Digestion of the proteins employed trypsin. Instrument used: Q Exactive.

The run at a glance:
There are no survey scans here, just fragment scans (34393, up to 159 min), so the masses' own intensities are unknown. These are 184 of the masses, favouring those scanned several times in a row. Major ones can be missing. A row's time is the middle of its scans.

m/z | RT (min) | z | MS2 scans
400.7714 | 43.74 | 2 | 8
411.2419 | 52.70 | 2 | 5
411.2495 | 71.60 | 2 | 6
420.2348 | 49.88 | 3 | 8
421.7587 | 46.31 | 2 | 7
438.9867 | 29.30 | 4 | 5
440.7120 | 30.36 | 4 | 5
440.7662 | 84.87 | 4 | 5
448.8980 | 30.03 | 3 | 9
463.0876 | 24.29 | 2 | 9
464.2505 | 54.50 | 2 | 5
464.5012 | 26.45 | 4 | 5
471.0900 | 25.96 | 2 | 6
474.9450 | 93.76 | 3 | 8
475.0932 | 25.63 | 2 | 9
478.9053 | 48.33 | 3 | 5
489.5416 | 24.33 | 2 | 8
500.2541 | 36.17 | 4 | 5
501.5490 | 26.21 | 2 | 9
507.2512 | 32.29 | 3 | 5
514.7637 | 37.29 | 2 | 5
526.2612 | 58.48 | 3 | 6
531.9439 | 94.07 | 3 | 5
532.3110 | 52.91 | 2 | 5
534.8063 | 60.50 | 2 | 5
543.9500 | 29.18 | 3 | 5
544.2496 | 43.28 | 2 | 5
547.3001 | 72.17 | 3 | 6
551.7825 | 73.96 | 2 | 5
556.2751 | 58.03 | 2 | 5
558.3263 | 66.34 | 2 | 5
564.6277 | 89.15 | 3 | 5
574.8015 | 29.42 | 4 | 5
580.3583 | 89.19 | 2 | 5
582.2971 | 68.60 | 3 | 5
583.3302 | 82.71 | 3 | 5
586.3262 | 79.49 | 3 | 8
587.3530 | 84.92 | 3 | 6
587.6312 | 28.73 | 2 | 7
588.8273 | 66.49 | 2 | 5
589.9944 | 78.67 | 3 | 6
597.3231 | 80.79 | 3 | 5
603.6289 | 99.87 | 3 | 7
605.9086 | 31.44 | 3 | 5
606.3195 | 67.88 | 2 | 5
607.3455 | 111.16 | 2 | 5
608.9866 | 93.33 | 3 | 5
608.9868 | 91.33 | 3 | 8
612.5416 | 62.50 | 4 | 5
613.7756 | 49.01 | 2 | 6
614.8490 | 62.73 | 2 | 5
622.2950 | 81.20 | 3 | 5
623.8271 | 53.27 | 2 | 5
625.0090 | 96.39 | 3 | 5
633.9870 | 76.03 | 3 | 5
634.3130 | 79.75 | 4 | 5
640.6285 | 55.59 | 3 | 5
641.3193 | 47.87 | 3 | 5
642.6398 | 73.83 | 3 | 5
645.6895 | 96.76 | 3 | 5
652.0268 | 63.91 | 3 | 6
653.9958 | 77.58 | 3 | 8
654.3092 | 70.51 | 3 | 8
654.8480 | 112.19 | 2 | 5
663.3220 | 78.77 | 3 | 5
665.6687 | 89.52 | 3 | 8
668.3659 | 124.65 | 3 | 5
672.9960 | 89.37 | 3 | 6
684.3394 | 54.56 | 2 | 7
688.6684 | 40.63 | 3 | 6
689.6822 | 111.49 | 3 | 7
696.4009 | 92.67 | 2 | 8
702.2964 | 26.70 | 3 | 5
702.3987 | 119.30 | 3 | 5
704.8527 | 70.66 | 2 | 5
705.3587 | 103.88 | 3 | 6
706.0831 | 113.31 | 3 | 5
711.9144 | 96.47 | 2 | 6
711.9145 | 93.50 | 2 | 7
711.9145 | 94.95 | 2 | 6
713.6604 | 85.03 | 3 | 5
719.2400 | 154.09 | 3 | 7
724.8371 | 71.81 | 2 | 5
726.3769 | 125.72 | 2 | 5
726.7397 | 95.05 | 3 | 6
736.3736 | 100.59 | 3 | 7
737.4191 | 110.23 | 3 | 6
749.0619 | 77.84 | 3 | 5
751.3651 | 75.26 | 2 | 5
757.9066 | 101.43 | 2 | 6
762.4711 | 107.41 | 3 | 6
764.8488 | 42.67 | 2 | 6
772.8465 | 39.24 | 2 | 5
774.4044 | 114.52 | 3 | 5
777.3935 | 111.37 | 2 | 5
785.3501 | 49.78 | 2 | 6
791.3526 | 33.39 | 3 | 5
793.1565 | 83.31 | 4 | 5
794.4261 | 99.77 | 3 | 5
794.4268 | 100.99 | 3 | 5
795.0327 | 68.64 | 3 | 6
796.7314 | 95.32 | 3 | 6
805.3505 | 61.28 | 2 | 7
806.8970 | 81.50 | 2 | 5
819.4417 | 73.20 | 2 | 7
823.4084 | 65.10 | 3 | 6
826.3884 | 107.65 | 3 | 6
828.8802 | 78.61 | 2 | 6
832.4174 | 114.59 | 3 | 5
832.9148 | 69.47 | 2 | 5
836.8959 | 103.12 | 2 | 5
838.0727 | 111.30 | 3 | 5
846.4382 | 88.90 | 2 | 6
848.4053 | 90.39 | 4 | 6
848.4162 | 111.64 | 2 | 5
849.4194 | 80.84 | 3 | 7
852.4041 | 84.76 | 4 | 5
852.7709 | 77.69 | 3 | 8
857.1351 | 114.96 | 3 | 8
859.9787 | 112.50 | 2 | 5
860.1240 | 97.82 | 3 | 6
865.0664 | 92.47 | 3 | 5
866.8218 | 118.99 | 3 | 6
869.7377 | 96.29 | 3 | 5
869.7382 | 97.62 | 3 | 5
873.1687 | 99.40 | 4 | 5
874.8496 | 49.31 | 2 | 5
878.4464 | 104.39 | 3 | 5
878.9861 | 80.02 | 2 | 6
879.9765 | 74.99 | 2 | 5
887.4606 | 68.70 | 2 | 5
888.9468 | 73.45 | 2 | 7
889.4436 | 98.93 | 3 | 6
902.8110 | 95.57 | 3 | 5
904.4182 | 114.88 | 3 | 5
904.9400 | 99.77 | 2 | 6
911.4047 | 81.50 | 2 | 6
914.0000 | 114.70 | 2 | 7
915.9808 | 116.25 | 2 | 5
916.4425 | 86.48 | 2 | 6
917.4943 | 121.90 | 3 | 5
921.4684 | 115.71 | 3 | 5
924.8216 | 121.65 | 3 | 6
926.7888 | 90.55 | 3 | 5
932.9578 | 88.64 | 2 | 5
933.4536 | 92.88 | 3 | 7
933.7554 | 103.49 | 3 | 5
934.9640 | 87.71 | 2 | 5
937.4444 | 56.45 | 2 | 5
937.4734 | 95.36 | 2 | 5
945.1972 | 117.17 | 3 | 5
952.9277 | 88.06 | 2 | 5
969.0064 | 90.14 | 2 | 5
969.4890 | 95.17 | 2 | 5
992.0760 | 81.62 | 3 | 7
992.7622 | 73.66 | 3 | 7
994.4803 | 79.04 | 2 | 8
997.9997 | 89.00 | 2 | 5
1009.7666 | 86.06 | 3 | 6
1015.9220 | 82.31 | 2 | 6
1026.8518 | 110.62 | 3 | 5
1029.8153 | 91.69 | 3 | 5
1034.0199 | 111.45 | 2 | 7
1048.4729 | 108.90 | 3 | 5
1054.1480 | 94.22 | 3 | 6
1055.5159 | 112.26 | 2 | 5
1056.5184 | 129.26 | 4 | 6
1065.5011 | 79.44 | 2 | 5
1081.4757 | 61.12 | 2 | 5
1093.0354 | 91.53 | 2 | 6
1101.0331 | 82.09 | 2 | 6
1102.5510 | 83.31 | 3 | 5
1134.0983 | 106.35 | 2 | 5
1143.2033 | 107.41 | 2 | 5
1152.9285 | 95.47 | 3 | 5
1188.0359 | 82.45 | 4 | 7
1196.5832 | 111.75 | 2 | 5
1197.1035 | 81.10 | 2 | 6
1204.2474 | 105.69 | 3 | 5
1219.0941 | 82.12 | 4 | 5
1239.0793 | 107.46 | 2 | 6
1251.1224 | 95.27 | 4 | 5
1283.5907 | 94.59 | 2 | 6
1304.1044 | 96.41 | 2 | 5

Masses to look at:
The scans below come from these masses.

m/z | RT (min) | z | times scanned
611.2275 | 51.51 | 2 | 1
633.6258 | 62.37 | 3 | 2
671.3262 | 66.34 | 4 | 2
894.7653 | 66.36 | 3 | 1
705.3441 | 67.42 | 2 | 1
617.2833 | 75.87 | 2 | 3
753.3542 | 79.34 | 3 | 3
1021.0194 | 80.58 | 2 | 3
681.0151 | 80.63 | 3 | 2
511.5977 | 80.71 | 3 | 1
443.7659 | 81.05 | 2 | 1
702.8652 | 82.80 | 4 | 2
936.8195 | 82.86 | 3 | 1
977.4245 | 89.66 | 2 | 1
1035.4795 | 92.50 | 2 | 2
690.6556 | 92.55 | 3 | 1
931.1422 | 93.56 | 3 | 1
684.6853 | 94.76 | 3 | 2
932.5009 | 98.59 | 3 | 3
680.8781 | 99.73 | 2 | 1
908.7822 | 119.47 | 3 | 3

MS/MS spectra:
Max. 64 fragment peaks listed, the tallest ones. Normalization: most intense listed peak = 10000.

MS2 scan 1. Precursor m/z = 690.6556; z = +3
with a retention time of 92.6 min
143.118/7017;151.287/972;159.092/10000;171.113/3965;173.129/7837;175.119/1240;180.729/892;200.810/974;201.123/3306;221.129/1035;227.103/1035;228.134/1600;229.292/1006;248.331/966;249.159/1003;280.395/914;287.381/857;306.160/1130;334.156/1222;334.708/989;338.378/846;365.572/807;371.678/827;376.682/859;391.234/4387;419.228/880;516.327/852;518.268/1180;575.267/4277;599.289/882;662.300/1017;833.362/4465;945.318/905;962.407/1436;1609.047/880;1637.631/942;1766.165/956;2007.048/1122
Rank 1: GLGETVAFFWEGNSPEDSK
ID confidence: 90%
Assigned peaks: 143.118 a2 | 159.092 imm(W) | 171.113 b2 | 173.129 TV-CO internal | 201.123 TV internal | 227.103 PE internal | 228.134 b3 | 306.160 FW-CO internal | 334.156 FW internal | 419.228 TVAF internal | 575.267 y5 | 662.300 y6 | 833.362 y8 | 962.407 y9

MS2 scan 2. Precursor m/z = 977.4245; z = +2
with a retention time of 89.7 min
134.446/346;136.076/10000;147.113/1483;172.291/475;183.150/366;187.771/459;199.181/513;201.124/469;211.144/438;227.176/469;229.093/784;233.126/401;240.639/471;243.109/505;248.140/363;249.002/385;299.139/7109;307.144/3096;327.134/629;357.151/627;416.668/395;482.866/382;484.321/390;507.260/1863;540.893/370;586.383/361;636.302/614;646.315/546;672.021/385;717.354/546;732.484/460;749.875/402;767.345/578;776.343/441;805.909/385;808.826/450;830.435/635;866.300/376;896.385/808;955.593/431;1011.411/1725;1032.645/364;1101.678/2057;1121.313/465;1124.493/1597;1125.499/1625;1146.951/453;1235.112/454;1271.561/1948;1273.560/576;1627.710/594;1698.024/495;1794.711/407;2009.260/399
Rank 1: YYGGNQFIDEMESLC[Carbamidomethyl]K
ID confidence: 99%
Assigned peaks: 136.076 imm(Y) | 147.113 y1 | 201.124 SL internal | 229.093 GGN internal | 243.109 NQ internal | 299.139 a2 | 307.144 y2 | 327.134 b2 | 357.151 GGNQ internal | 507.260 y4 | 636.302 y5 | 767.345 y6 | 896.385 y7 | 1011.411 y8 | 1124.493 y9 | 1125.499 y9 M+1 | 1271.561 y10 | 1627.710 y14

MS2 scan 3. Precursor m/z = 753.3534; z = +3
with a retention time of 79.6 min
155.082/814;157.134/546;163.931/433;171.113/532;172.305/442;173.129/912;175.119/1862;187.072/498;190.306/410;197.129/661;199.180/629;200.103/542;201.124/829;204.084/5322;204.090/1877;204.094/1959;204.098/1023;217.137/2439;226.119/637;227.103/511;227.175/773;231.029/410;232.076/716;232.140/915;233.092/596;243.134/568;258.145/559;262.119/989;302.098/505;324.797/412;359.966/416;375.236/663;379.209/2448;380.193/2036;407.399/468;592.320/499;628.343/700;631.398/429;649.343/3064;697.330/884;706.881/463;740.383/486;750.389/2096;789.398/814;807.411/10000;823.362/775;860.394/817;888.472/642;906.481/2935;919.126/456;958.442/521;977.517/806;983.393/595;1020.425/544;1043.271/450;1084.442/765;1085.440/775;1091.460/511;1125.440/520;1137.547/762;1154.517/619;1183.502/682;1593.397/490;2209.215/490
Rank 1: GGFPGPQGPYYC[Carbamidomethyl]AVGTGNVFGR
ID confidence: 99%
Assigned peaks: 155.082 PG internal | 171.113 AV internal | 175.119 y1 | 226.119 PQ internal | 232.076 C[Carbamidomethyl]A internal | 232.140 y2 | 258.145 VGT internal | 262.119 b3 | 379.209 y3 | 380.193 PGPQ internal | 592.320 y5 | 649.343 y6 | 750.389 y7 | 789.398 y8-H2O | 807.411 y8 | 888.472 y9-H2O | 906.481 y9 | 958.442 b10 | 977.517 y10 | 1137.547 y11

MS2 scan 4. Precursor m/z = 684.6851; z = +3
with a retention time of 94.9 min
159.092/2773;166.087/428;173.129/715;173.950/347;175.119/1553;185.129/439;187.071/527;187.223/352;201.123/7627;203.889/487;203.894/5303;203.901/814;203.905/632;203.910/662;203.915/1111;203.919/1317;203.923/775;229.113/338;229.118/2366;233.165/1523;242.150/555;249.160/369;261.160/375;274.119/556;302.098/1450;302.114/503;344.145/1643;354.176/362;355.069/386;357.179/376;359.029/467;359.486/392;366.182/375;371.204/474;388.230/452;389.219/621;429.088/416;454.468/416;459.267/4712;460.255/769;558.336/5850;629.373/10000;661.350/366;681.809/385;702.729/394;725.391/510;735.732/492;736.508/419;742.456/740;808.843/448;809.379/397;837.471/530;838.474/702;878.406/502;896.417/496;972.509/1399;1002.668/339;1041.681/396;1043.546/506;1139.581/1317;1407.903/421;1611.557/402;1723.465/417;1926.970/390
Rank 1: FLQAFSDSLADDIAVANVR
ID confidence: 99%
Assigned peaks: 173.129 SL-CO internal | 175.119 y1 | 185.129 LA internal | 187.071 AD internal | 201.123 SL internal | 229.118 DI internal | 233.165 a2 | 242.150 LQ internal | 261.160 b2 | 302.098 ADD internal | 344.145 DDI internal | 371.204 b3-H2O | 388.230 y3 | 389.219 b3 | 459.267 y4 | 460.255 b4 | 558.336 y5 | 629.373 y6 | 742.456 y7 | 809.379 b7 | 878.406 b8-H2O | 896.417 b8 | 972.509 y9 | 1043.546 y10

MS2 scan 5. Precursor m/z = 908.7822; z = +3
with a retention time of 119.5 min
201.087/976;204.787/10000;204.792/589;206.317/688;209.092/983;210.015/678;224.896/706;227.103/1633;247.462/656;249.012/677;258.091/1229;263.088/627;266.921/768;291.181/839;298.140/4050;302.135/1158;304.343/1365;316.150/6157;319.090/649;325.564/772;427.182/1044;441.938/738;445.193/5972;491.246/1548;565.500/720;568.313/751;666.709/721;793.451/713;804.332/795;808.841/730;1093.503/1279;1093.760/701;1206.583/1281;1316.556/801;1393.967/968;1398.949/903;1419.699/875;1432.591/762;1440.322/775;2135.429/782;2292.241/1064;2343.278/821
Rank 1: [Acetyl]-TTAELPC[Carbamidomethyl]YTLINVLSDSEALSEQK
ID confidence: 90%
Assigned peaks: 227.103 b2-H2O | 298.140 b3-H2O | 302.135 TAE internal | 316.150 b3 | 427.182 b4-H2O | 445.193 b4 | 491.246 y4 | 1093.503 y10 | 1206.583 y11 | 1419.699 b12

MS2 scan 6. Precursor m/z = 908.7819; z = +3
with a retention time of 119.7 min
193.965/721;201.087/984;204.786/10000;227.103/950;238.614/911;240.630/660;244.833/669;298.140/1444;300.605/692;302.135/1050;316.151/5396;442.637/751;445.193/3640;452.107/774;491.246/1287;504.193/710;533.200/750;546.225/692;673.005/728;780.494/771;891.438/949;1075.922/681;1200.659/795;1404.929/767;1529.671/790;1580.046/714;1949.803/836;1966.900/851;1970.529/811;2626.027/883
The same precursor as scan 5 and at about the same time. The peaks in common include scan 5's b3, b4 and y4.
Rank 1: [Acetyl]-TTAELPC[Carbamidomethyl]YTLINVLSDSEALSEQK
ID confidence: 60%
Assigned peaks: 227.103 b2-H2O | 298.140 b3-H2O | 302.135 TAE internal | 316.151 b3 | 445.193 b4 | 491.246 y4 | 891.438 y8

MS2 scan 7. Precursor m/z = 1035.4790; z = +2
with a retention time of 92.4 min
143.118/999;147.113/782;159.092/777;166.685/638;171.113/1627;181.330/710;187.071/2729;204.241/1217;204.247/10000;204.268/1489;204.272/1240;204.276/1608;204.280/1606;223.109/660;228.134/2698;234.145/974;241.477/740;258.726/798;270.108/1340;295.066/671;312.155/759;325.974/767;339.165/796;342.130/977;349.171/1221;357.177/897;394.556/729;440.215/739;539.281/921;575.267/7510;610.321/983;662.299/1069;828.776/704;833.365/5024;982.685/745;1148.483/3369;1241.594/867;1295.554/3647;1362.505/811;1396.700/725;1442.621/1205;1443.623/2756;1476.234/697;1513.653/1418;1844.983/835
Same neutral mass as scan 1, in a different charge state and at about the same time. Shared peaks include scan 1's b2, b3, y5, y6 and y8.
Rank 1: GLGETVAFFWEGNSPEDSK
ID confidence: 99%
Assigned peaks: 143.118 a2 | 147.113 y1 | 159.092 imm(W) | 171.113 b2 | 187.071 GE internal | 228.134 b3 | 234.145 y2 | 339.165 b4-H2O | 342.130 PED internal | 349.171 y3 | 357.177 b4 | 440.215 b5-H2O | 539.281 b6-H2O | 575.267 y5 | 610.321 b7-H2O | 662.299 y6 | 833.365 y8 | 1148.483 y10 | 1295.554 y11 | 1442.621 y12 | 1513.653 y13

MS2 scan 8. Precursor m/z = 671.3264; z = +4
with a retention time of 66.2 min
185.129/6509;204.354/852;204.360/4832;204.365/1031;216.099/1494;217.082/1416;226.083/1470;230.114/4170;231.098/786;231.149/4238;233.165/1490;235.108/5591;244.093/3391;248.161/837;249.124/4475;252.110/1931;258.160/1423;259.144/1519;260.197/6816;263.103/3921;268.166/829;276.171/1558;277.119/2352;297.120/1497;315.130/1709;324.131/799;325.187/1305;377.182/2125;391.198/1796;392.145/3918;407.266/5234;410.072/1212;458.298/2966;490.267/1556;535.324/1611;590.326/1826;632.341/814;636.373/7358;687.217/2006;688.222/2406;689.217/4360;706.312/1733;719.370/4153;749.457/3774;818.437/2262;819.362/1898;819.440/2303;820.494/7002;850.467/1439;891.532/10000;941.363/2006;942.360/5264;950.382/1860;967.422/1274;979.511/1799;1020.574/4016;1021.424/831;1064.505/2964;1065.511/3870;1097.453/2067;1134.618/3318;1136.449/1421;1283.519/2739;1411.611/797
Rank 1: KFDEGRVDYDGEHNEAAITQFIK
ID confidence: 99%
Assigned peaks: 252.110 b4-NH3++ | 258.160 b2-H2O | 259.144 b2-NH3 | 260.197 y2 | 268.166 y4++ | 276.171 b2 | 297.120 NEA-H2O internal | 315.130 NEA internal | 324.131 GEH internal | 377.182 TQF internal | 391.198 b3 | 392.145 FDE internal | 407.266 y3 | 490.267 ITQF internal | 535.324 y4 | 636.373 y5 | 706.312 b12++ | 749.457 y6 | 820.494 y7 | 891.532 y8 | 967.422 b17++ | 1020.574 y9 | 1134.618 y10 | 1411.611 b12

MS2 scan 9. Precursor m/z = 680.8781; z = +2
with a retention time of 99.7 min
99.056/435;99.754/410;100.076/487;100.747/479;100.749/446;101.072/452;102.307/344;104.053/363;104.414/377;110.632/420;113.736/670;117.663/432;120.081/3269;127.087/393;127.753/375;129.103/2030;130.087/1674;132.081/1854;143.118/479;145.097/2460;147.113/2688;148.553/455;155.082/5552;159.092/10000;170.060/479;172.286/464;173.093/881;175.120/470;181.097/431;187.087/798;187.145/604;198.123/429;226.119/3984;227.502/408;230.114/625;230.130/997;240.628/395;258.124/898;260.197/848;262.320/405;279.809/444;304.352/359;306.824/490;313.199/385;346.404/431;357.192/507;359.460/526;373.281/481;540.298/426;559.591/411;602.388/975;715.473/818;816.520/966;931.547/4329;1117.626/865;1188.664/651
Rank 1: unknown

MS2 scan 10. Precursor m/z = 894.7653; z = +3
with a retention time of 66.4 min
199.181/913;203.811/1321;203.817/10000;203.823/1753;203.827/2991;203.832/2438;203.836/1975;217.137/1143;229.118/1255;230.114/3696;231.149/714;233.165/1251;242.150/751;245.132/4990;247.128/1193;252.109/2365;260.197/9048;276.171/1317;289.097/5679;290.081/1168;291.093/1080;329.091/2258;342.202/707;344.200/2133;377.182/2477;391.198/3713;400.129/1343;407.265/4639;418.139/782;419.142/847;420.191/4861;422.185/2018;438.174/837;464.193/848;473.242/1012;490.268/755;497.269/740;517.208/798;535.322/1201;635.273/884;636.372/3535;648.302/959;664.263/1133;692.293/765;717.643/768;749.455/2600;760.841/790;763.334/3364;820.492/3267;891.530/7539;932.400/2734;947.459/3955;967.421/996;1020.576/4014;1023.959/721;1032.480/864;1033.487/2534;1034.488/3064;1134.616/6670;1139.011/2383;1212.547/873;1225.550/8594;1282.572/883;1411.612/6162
Same neutral mass as scan 8, at another charge and at about the same time. Shared peaks include scan 8's y3, y4, y5, y6, y7, y8, y9 and y10.
Rank 1: KFDEGRVDYDGEHNEAAITQFIK
ID confidence: 99%
Assigned peaks: 230.114 TQ internal | 252.109 b4-NH3++ | 260.197 y2 | 276.171 b2 | 377.182 TQF internal | 391.198 b3 | 407.265 y3 | 438.174 GEHN internal | 490.268 ITQF internal | 535.322 y4 | 636.372 y5 | 749.455 y6 | 820.492 y7 | 891.530 y8 | 947.459 b8 | 967.421 b17++ | 1020.576 y9 | 1023.959 b18++ | 1134.616 y10 | 1225.550 b10 | 1282.572 b11 | 1411.612 b12

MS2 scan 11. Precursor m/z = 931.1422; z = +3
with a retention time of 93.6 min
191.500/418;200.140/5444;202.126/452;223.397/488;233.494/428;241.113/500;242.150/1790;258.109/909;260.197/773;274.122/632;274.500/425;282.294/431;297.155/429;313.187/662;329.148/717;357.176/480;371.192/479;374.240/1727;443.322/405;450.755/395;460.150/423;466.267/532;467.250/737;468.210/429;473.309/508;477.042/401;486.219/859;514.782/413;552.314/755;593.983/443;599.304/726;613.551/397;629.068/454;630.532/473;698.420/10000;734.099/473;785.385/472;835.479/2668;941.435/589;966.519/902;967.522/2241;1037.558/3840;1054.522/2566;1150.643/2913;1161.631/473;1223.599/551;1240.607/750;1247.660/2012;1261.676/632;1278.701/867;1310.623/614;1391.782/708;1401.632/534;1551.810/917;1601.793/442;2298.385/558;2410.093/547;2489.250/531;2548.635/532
Rank 1: C[Pyro-carbamidomethyl]IAKPTGTELWC[Carbamidomethyl]IQLAMHPQVNLK
ID confidence: 65%
Assigned peaks: 200.140 AK internal | 242.150 IQ internal | 260.197 y2 | 274.122 C[Carbamidomethyl]I internal | 313.187 QLA internal | 357.176 PTGT internal | 374.240 y3 | 473.309 y4 | 486.219 PTGTE internal | 552.314 PQVNL internal | 599.304 PTGTEL internal | 698.420 y6 | 835.479 y7 | 941.435 b9 | 966.519 y8 | 1037.558 y9 | 1054.522 b10 | 1150.643 y10 | 1240.607 b11 | 1261.676 y11-NH3 | 1278.701 y11 | 1391.782 y12 | 1551.810 y13

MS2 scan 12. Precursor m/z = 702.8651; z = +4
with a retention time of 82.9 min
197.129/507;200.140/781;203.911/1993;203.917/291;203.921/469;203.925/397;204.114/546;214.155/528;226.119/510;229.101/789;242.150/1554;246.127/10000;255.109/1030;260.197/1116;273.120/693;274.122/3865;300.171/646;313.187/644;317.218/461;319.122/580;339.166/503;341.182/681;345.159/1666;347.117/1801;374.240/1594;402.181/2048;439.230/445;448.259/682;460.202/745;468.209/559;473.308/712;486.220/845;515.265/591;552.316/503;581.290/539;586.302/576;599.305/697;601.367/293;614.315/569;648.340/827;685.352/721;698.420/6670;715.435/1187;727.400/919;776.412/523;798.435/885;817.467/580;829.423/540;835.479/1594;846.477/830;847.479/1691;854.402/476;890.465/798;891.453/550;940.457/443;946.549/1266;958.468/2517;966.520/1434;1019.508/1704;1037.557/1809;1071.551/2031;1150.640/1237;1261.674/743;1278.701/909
Rank 1: C[Carbamidomethyl]IAKPTGTELWC[Carbamidomethyl]IQLAMHPQVNLK
ID confidence: 99%
Assigned peaks: 200.140 AK internal | 214.155 IQ-CO internal | 226.119 PQ internal | 242.150 IQ internal | 246.127 a2 | 260.197 y2 | 274.122 b2 | 300.171 LW internal | 313.187 QLA internal | 319.122 WC[Carbamidomethyl]-CO internal | 345.159 b3 | 347.117 WC[Carbamidomethyl] internal | 374.240 y3 | 402.181 C[Carbamidomethyl]IQ internal | 439.230 PQVN internal | 460.202 LWC[Carbamidomethyl] internal | 473.308 y4 | 486.220 PTGTE internal | 515.265 C[Carbamidomethyl]IQL internal | 552.316 PQVNL internal | 599.305 PTGTEL internal | 601.367 y5 | 698.420 y6 | 776.412 y13++ | 829.423 b8 | 835.479 y7 | 940.457 b9-H2O | 958.468 b9 | 966.520 y8 | 1037.557 y9 | 1071.551 b10 | 1150.640 y10 | 1261.674 y11-NH3 | 1278.701 y11

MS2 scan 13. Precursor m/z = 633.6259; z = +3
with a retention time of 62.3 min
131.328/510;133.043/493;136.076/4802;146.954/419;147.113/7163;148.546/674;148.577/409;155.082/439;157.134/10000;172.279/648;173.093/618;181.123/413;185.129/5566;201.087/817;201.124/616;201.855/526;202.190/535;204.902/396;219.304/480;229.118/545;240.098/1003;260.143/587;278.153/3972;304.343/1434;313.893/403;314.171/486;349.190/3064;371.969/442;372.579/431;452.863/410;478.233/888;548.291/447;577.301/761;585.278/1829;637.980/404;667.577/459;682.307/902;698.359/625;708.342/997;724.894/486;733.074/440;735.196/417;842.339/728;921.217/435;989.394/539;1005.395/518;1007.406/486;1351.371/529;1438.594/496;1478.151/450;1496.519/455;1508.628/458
Rank 1: LAEQAERYDDMVEAMK
ID confidence: 99%
Assigned peaks: 136.076 imm(Y) | 147.113 y1 | 157.134 a2 | 173.093 AE-CO internal | 185.129 b2 | 201.087 AE internal | 201.124 VE-CO internal | 229.118 VE internal | 260.143 y2-H2O | 278.153 y2 | 314.171 b3 | 349.190 y3 | 478.233 y4 | 577.301 y5 | 708.342 y6

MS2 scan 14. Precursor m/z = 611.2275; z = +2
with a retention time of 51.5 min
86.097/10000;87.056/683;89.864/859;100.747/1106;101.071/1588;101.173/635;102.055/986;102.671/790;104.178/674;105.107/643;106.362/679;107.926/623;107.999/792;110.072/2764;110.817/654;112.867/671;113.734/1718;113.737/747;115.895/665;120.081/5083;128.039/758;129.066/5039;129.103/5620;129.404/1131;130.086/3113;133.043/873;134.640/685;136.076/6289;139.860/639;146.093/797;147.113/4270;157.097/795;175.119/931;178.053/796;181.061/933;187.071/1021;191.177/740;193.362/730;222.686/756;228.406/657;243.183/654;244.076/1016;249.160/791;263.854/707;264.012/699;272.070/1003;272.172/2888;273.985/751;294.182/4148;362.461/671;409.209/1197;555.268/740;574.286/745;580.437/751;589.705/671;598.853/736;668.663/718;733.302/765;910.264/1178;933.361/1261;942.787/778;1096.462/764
Rank 1: QC[Carbamidomethyl]GC[Carbamidomethyl]C[Carbamidomethyl]FDFK
ID confidence: 99%
Assigned peaks: 101.071 a1 | 120.081 imm(F) | 129.103 y1-H2O | 130.086 y1-NH3 | 133.043 imm(C(cam)) | 147.113 y1 | 272.070 b2-NH3 | 294.182 y2 | 409.209 y3 | 910.264 b7-H2O | 933.361 y7

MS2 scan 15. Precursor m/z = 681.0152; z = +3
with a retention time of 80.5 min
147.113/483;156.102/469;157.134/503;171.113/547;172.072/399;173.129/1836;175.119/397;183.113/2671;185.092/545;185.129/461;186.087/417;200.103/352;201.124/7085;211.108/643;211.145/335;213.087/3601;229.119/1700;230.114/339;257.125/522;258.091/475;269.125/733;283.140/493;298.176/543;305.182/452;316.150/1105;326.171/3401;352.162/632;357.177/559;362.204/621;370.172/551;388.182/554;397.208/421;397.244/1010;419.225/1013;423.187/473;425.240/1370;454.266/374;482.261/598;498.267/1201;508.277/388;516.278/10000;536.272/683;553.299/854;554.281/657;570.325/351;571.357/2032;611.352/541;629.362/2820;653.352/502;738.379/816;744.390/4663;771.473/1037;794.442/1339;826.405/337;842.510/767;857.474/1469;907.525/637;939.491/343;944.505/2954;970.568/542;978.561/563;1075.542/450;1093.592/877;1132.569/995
Rank 1: EVPEVVGAQGMSIDLPGGGTK
ID confidence: 75%
Assigned peaks: 147.113 y1 | 172.072 GGG internal | 186.087 QG internal | 200.103 AQ internal | 201.124 a2 | 211.108 b2-H2O | 211.145 LP internal | 229.119 b2 | 257.125 GAQ internal | 269.125 PGGG internal | 298.176 a3 | 305.182 y3 | 316.150 SID internal | 326.171 b3 | 362.204 y4 | 370.172 PGGGT internal | 419.225 y5 | 425.240 VPEV internal | 482.261 PEVVG internal | 498.267 y6-H2O | 516.278 y6 | 536.272 b5-H2O | 553.299 PEVVGA internal | 554.281 b5 | 611.352 y7-H2O | 629.362 y7 | 653.352 b6 | 744.390 y8 | 857.474 y9 | 944.505 y10 | 1075.542 y11 | 1132.569 y12

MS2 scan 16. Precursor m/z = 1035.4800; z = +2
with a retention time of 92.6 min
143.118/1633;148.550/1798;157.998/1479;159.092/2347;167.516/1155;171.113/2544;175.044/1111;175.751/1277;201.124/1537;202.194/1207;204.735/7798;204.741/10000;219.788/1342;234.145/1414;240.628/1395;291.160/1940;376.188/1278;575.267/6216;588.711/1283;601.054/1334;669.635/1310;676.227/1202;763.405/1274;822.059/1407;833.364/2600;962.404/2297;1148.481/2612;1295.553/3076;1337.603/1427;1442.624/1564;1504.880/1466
The same neutral mass as scan 1, in a different charge state and at about the same time. Shared peaks include that scan's b2, y5, y8 and y9.
Rank 1: GLGETVAFFWEGNSPEDSK
ID confidence: 90%
Assigned peaks: 143.118 a2 | 159.092 imm(W) | 171.113 b2 | 234.145 y2 | 575.267 y5 | 833.364 y8 | 962.404 y9 | 1148.481 y10 | 1295.553 y11 | 1442.624 y12

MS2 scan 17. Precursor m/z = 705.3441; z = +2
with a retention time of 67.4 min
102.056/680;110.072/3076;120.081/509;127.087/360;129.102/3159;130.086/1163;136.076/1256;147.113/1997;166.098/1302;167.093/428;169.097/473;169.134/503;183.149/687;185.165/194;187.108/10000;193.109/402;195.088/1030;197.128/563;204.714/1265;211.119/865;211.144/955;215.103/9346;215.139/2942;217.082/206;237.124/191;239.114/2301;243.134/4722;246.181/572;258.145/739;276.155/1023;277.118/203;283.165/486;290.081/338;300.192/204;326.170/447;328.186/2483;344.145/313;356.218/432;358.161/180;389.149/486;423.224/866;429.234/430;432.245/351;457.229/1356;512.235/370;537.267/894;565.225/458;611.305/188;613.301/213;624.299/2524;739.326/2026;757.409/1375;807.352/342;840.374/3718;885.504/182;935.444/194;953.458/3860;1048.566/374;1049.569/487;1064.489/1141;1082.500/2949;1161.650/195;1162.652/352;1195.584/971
Rank 1: DVIELTDSNFEK
ID confidence: 99%
Assigned peaks: 102.056 imm(E) | 120.081 imm(F) | 129.102 y1-H2O | 130.086 y1-NH3 | 147.113 y1 | 187.108 a2 | 197.128 LT-H2O internal | 215.103 b2 | 215.139 LT internal | 217.082 TD internal | 243.134 IE internal | 258.145 y2-H2O | 276.155 y2 | 277.118 FE internal | 300.192 a3 | 328.186 b3 | 356.218 IEL internal | 423.224 y3 | 429.234 a4 | 457.229 b4 | 537.267 y4 | 624.299 y5 | 739.326 y6 | 840.374 y7 | 935.444 y8-H2O | 953.458 y8 | 1064.489 y9-H2O | 1082.500 y9 | 1195.584 y10

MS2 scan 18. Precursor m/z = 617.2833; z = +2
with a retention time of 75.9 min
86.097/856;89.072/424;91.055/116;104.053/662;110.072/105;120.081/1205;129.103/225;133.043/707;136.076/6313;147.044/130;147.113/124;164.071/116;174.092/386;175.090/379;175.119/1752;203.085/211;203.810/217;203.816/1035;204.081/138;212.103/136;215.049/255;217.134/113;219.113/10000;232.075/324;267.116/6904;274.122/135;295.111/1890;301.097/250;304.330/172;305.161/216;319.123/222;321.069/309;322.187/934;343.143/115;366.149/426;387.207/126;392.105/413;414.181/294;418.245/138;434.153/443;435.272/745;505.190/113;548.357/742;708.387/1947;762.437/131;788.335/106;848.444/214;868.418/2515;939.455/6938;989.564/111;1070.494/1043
Rank 1: YMAC[Carbamidomethyl]C[Carbamidomethyl]LLFR
ID confidence: 99%
Assigned peaks: 86.097 imm(L/I) | 104.053 imm(M) | 120.081 imm(F) | 133.043 imm(C(cam)) | 136.076 imm(Y) | 175.090 MA-CO internal | 175.119 y1 | 203.085 MA internal | 204.081 AC[Carbamidomethyl]-CO internal | 232.075 AC[Carbamidomethyl] internal | 267.116 a2 | 274.122 C[Carbamidomethyl]L internal | 295.111 b2 | 305.161 y2-NH3 | 321.069 C[Carbamidomethyl]C[Carbamidomethyl] internal | 322.187 y2 | 366.149 b3 | 387.207 C[Carbamidomethyl]LL internal | 392.105 AC[Carbamidomethyl]C[Carbamidomethyl] internal | 418.245 y3-NH3 | 434.153 C[Carbamidomethyl]C[Carbamidomethyl]L internal | 435.272 y3 | 505.190 AC[Carbamidomethyl]C[Carbamidomethyl]L internal | 548.357 y4 | 708.387 y5 | 868.418 y6 | 939.455 y7 | 1070.494 y8

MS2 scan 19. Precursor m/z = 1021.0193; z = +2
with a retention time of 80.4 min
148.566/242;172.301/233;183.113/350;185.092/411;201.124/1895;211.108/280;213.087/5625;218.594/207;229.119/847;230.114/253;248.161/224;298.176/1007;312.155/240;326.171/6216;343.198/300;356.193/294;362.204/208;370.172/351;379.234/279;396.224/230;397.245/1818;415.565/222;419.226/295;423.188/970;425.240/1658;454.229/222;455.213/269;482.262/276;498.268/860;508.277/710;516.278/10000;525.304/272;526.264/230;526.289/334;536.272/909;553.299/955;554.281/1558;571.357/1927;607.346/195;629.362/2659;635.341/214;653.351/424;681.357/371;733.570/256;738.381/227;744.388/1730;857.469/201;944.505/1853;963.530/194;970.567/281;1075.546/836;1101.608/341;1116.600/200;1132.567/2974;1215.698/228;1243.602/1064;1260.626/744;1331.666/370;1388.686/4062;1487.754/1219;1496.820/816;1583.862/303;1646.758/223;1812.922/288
Rank 1: EVPEVVGAQGMSIDLPGGGTK
ID confidence: 75%
Assigned peaks: 201.124 a2 | 211.108 b2-H2O | 229.119 b2 | 248.161 y2 | 298.176 a3 | 326.171 b3 | 356.193 VGAQ internal | 362.204 y4 | 370.172 PGGGT internal | 419.226 y5 | 425.240 VPEV internal | 455.213 b4 | 482.262 PEVVG internal | 498.268 y6-H2O | 516.278 y6 | 526.289 a5 | 536.272 b5-H2O | 553.299 PEVVGA internal | 554.281 b5 | 629.362 y7 | 635.341 b6-H2O | 653.351 b6 | 744.388 y8 | 857.469 y9 | 944.505 y10 | 1075.546 y11 | 1132.567 y12 | 1243.602 y13-NH3 | 1260.626 y13 | 1331.666 y14 | 1388.686 y15 | 1487.754 y16 | 1812.922 y19

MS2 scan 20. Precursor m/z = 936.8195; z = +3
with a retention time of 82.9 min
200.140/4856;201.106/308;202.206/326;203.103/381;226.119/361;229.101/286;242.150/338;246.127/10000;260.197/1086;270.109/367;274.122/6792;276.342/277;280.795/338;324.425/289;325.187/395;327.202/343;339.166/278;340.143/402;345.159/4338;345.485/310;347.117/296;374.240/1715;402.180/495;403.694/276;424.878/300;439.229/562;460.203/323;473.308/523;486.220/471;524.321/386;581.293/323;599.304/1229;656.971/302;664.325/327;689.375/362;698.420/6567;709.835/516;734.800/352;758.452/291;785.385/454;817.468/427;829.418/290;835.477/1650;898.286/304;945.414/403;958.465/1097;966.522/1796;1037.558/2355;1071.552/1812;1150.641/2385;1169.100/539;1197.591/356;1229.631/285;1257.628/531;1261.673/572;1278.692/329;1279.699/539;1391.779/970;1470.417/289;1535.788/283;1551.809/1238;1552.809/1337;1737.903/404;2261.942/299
The same neutral mass as scan 12, in a different charge state and at about the same time. The peaks in common include that scan's y3, y4, y6, y7, y8, y9, y10 and y11.
Rank 1: C[Carbamidomethyl]IAKPTGTELWC[Carbamidomethyl]IQLAMHPQVNLK
ID confidence: 99%
Assigned peaks: 200.140 AK internal | 226.119 PQ internal | 242.150 IQ internal | 246.127 a2 | 260.197 y2 | 274.122 b2 | 325.187 PQV internal | 327.202 KPT internal | 340.143 AMH internal | 345.159 b3 | 347.117 WC[Carbamidomethyl] internal | 374.240 y3 | 402.180 C[Carbamidomethyl]IQ internal | 439.229 PQVN internal | 460.203 LWC[Carbamidomethyl] internal | 473.308 y4 | 486.220 PTGTE internal | 599.304 PTGTEL internal | 698.420 y6 | 829.418 b8 | 835.477 y7 | 958.465 b9 | 966.522 y8 | 1037.558 y9 | 1071.552 b10 | 1150.641 y10 | 1229.631 a11 | 1257.628 b11 | 1261.673 y11-NH3 | 1278.692 y11 | 1391.779 y12 | 1551.809 y13 | 1552.809 y13 M+1 | 1737.903 y14

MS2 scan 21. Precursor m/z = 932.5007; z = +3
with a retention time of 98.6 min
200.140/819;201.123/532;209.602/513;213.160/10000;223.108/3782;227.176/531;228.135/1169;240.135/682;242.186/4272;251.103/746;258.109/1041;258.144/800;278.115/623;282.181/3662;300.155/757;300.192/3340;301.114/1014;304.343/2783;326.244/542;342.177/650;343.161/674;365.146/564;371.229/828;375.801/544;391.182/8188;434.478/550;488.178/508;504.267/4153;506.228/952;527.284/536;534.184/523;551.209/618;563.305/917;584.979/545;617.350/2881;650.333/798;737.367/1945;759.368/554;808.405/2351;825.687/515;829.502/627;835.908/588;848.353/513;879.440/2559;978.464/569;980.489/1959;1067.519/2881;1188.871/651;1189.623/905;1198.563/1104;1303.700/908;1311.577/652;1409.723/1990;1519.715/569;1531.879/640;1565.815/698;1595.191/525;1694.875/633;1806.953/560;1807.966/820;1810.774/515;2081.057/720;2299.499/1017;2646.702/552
Rank 1: IVSYNGELLLQGVHDNVDIVLLKDE
ID confidence: 90%
Assigned peaks: 213.160 b2 | 282.181 b3-H2O | 300.155 GEL internal | 300.192 b3 | 301.114 NGE internal | 326.244 IVL internal | 365.146 SYN internal | 391.182 y3 | 504.267 y4 | 617.350 y5 | 829.502 y7 | 1409.723 y12 | 1565.815 y14 | 1806.953 y16 | 1807.966 y16 M+1

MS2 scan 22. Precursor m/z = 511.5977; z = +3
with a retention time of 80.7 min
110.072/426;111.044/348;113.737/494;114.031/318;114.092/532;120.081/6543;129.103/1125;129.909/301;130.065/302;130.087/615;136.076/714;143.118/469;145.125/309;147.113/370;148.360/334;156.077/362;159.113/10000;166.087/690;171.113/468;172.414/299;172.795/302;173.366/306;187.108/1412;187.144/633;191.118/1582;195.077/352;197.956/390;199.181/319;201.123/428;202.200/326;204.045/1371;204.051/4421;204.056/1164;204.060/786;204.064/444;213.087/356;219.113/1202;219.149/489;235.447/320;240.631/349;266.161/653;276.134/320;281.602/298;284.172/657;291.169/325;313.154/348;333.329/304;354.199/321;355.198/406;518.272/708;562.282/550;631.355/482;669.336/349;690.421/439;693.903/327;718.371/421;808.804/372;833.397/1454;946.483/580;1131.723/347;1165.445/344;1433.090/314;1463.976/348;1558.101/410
Rank 1: SVETGLLDGVFMHK
ID confidence: 98%
Assigned peaks: 110.072 imm(H) | 120.081 imm(F) | 129.103 y1-H2O | 130.087 y1-NH3 | 143.118 GL-CO internal | 147.113 y1 | 159.113 a2 | 171.113 GL internal | 187.108 b2 | 266.161 y2-H2O | 284.172 y2 | 562.282 y4 | 718.371 y6 | 833.397 y7 | 946.483 y8

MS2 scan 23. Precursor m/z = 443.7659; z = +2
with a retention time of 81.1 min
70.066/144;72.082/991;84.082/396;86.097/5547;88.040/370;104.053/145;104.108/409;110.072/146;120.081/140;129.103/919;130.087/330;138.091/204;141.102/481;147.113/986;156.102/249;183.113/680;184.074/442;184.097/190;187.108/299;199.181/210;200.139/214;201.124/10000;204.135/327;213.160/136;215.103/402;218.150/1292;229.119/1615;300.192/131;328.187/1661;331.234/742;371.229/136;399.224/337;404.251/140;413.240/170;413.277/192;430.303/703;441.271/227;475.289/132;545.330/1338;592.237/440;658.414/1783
Rank 1: DLLDVLAK
ID confidence: 95%
Assigned peaks: 72.082 imm(V) | 84.082 imm(K-NH3) | 86.097 imm(L/I) | 88.040 a1 | 129.103 y1-H2O | 130.087 y1-NH3 | 147.113 y1 | 187.108 DV-CO internal | 200.139 y2-H2O | 201.124 a2 | 213.160 VL internal | 215.103 DV internal | 218.150 y2 | 229.119 b2 | 328.187 LDV internal | 331.234 y3 | 399.224 DVLA internal | 413.277 y4-NH3 | 430.303 y4 | 441.271 LLDV internal | 545.330 y5 | 658.414 y6

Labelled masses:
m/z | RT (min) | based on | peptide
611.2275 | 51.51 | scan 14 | QC[Carbamidomethyl]GC[Carbamidomethyl]C[Carbamidomethyl]FDFK
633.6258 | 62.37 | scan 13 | LAEQAERYDDMVEAMK
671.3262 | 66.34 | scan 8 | KFDEGRVDYDGEHNEAAITQFIK
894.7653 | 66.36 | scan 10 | KFDEGRVDYDGEHNEAAITQFIK
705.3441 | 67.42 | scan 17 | DVIELTDSNFEK
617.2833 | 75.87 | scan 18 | YMAC[Carbamidomethyl]C[Carbamidomethyl]LLFR
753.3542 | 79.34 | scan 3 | GGFPGPQGPYYC[Carbamidomethyl]AVGTGNVFGR
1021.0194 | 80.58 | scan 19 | EVPEVVGAQGMSIDLPGGGTK (uncertain)
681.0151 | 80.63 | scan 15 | EVPEVVGAQGMSIDLPGGGTK (uncertain)
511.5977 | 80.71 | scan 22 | SVETGLLDGVFMHK
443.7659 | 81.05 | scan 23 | DLLDVLAK
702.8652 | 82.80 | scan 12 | C[Carbamidomethyl]IAKPTGTELWC[Carbamidomethyl]IQLAMHPQVNLK
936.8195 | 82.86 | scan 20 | C[Carbamidomethyl]IAKPTGTELWC[Carbamidomethyl]IQLAMHPQVNLK
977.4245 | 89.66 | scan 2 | YYGGNQFIDEMESLC[Carbamidomethyl]K
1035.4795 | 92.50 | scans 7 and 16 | GLGETVAFFWEGNSPEDSK
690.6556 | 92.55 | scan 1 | GLGETVAFFWEGNSPEDSK
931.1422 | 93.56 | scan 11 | C[Pyro-carbamidomethyl]IAKPTGTELWC[Carbamidomethyl]IQLAMHPQVNLK (uncertain)
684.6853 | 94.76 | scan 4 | FLQAFSDSLADDIAVANVR
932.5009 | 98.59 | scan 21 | IVSYNGELLLQGVHDNVDIVLLKDE
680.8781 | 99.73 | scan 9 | not assigned
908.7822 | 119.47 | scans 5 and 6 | [Acetyl]-TTAELPC[Carbamidomethyl]YTLINVLSDSEALSEQK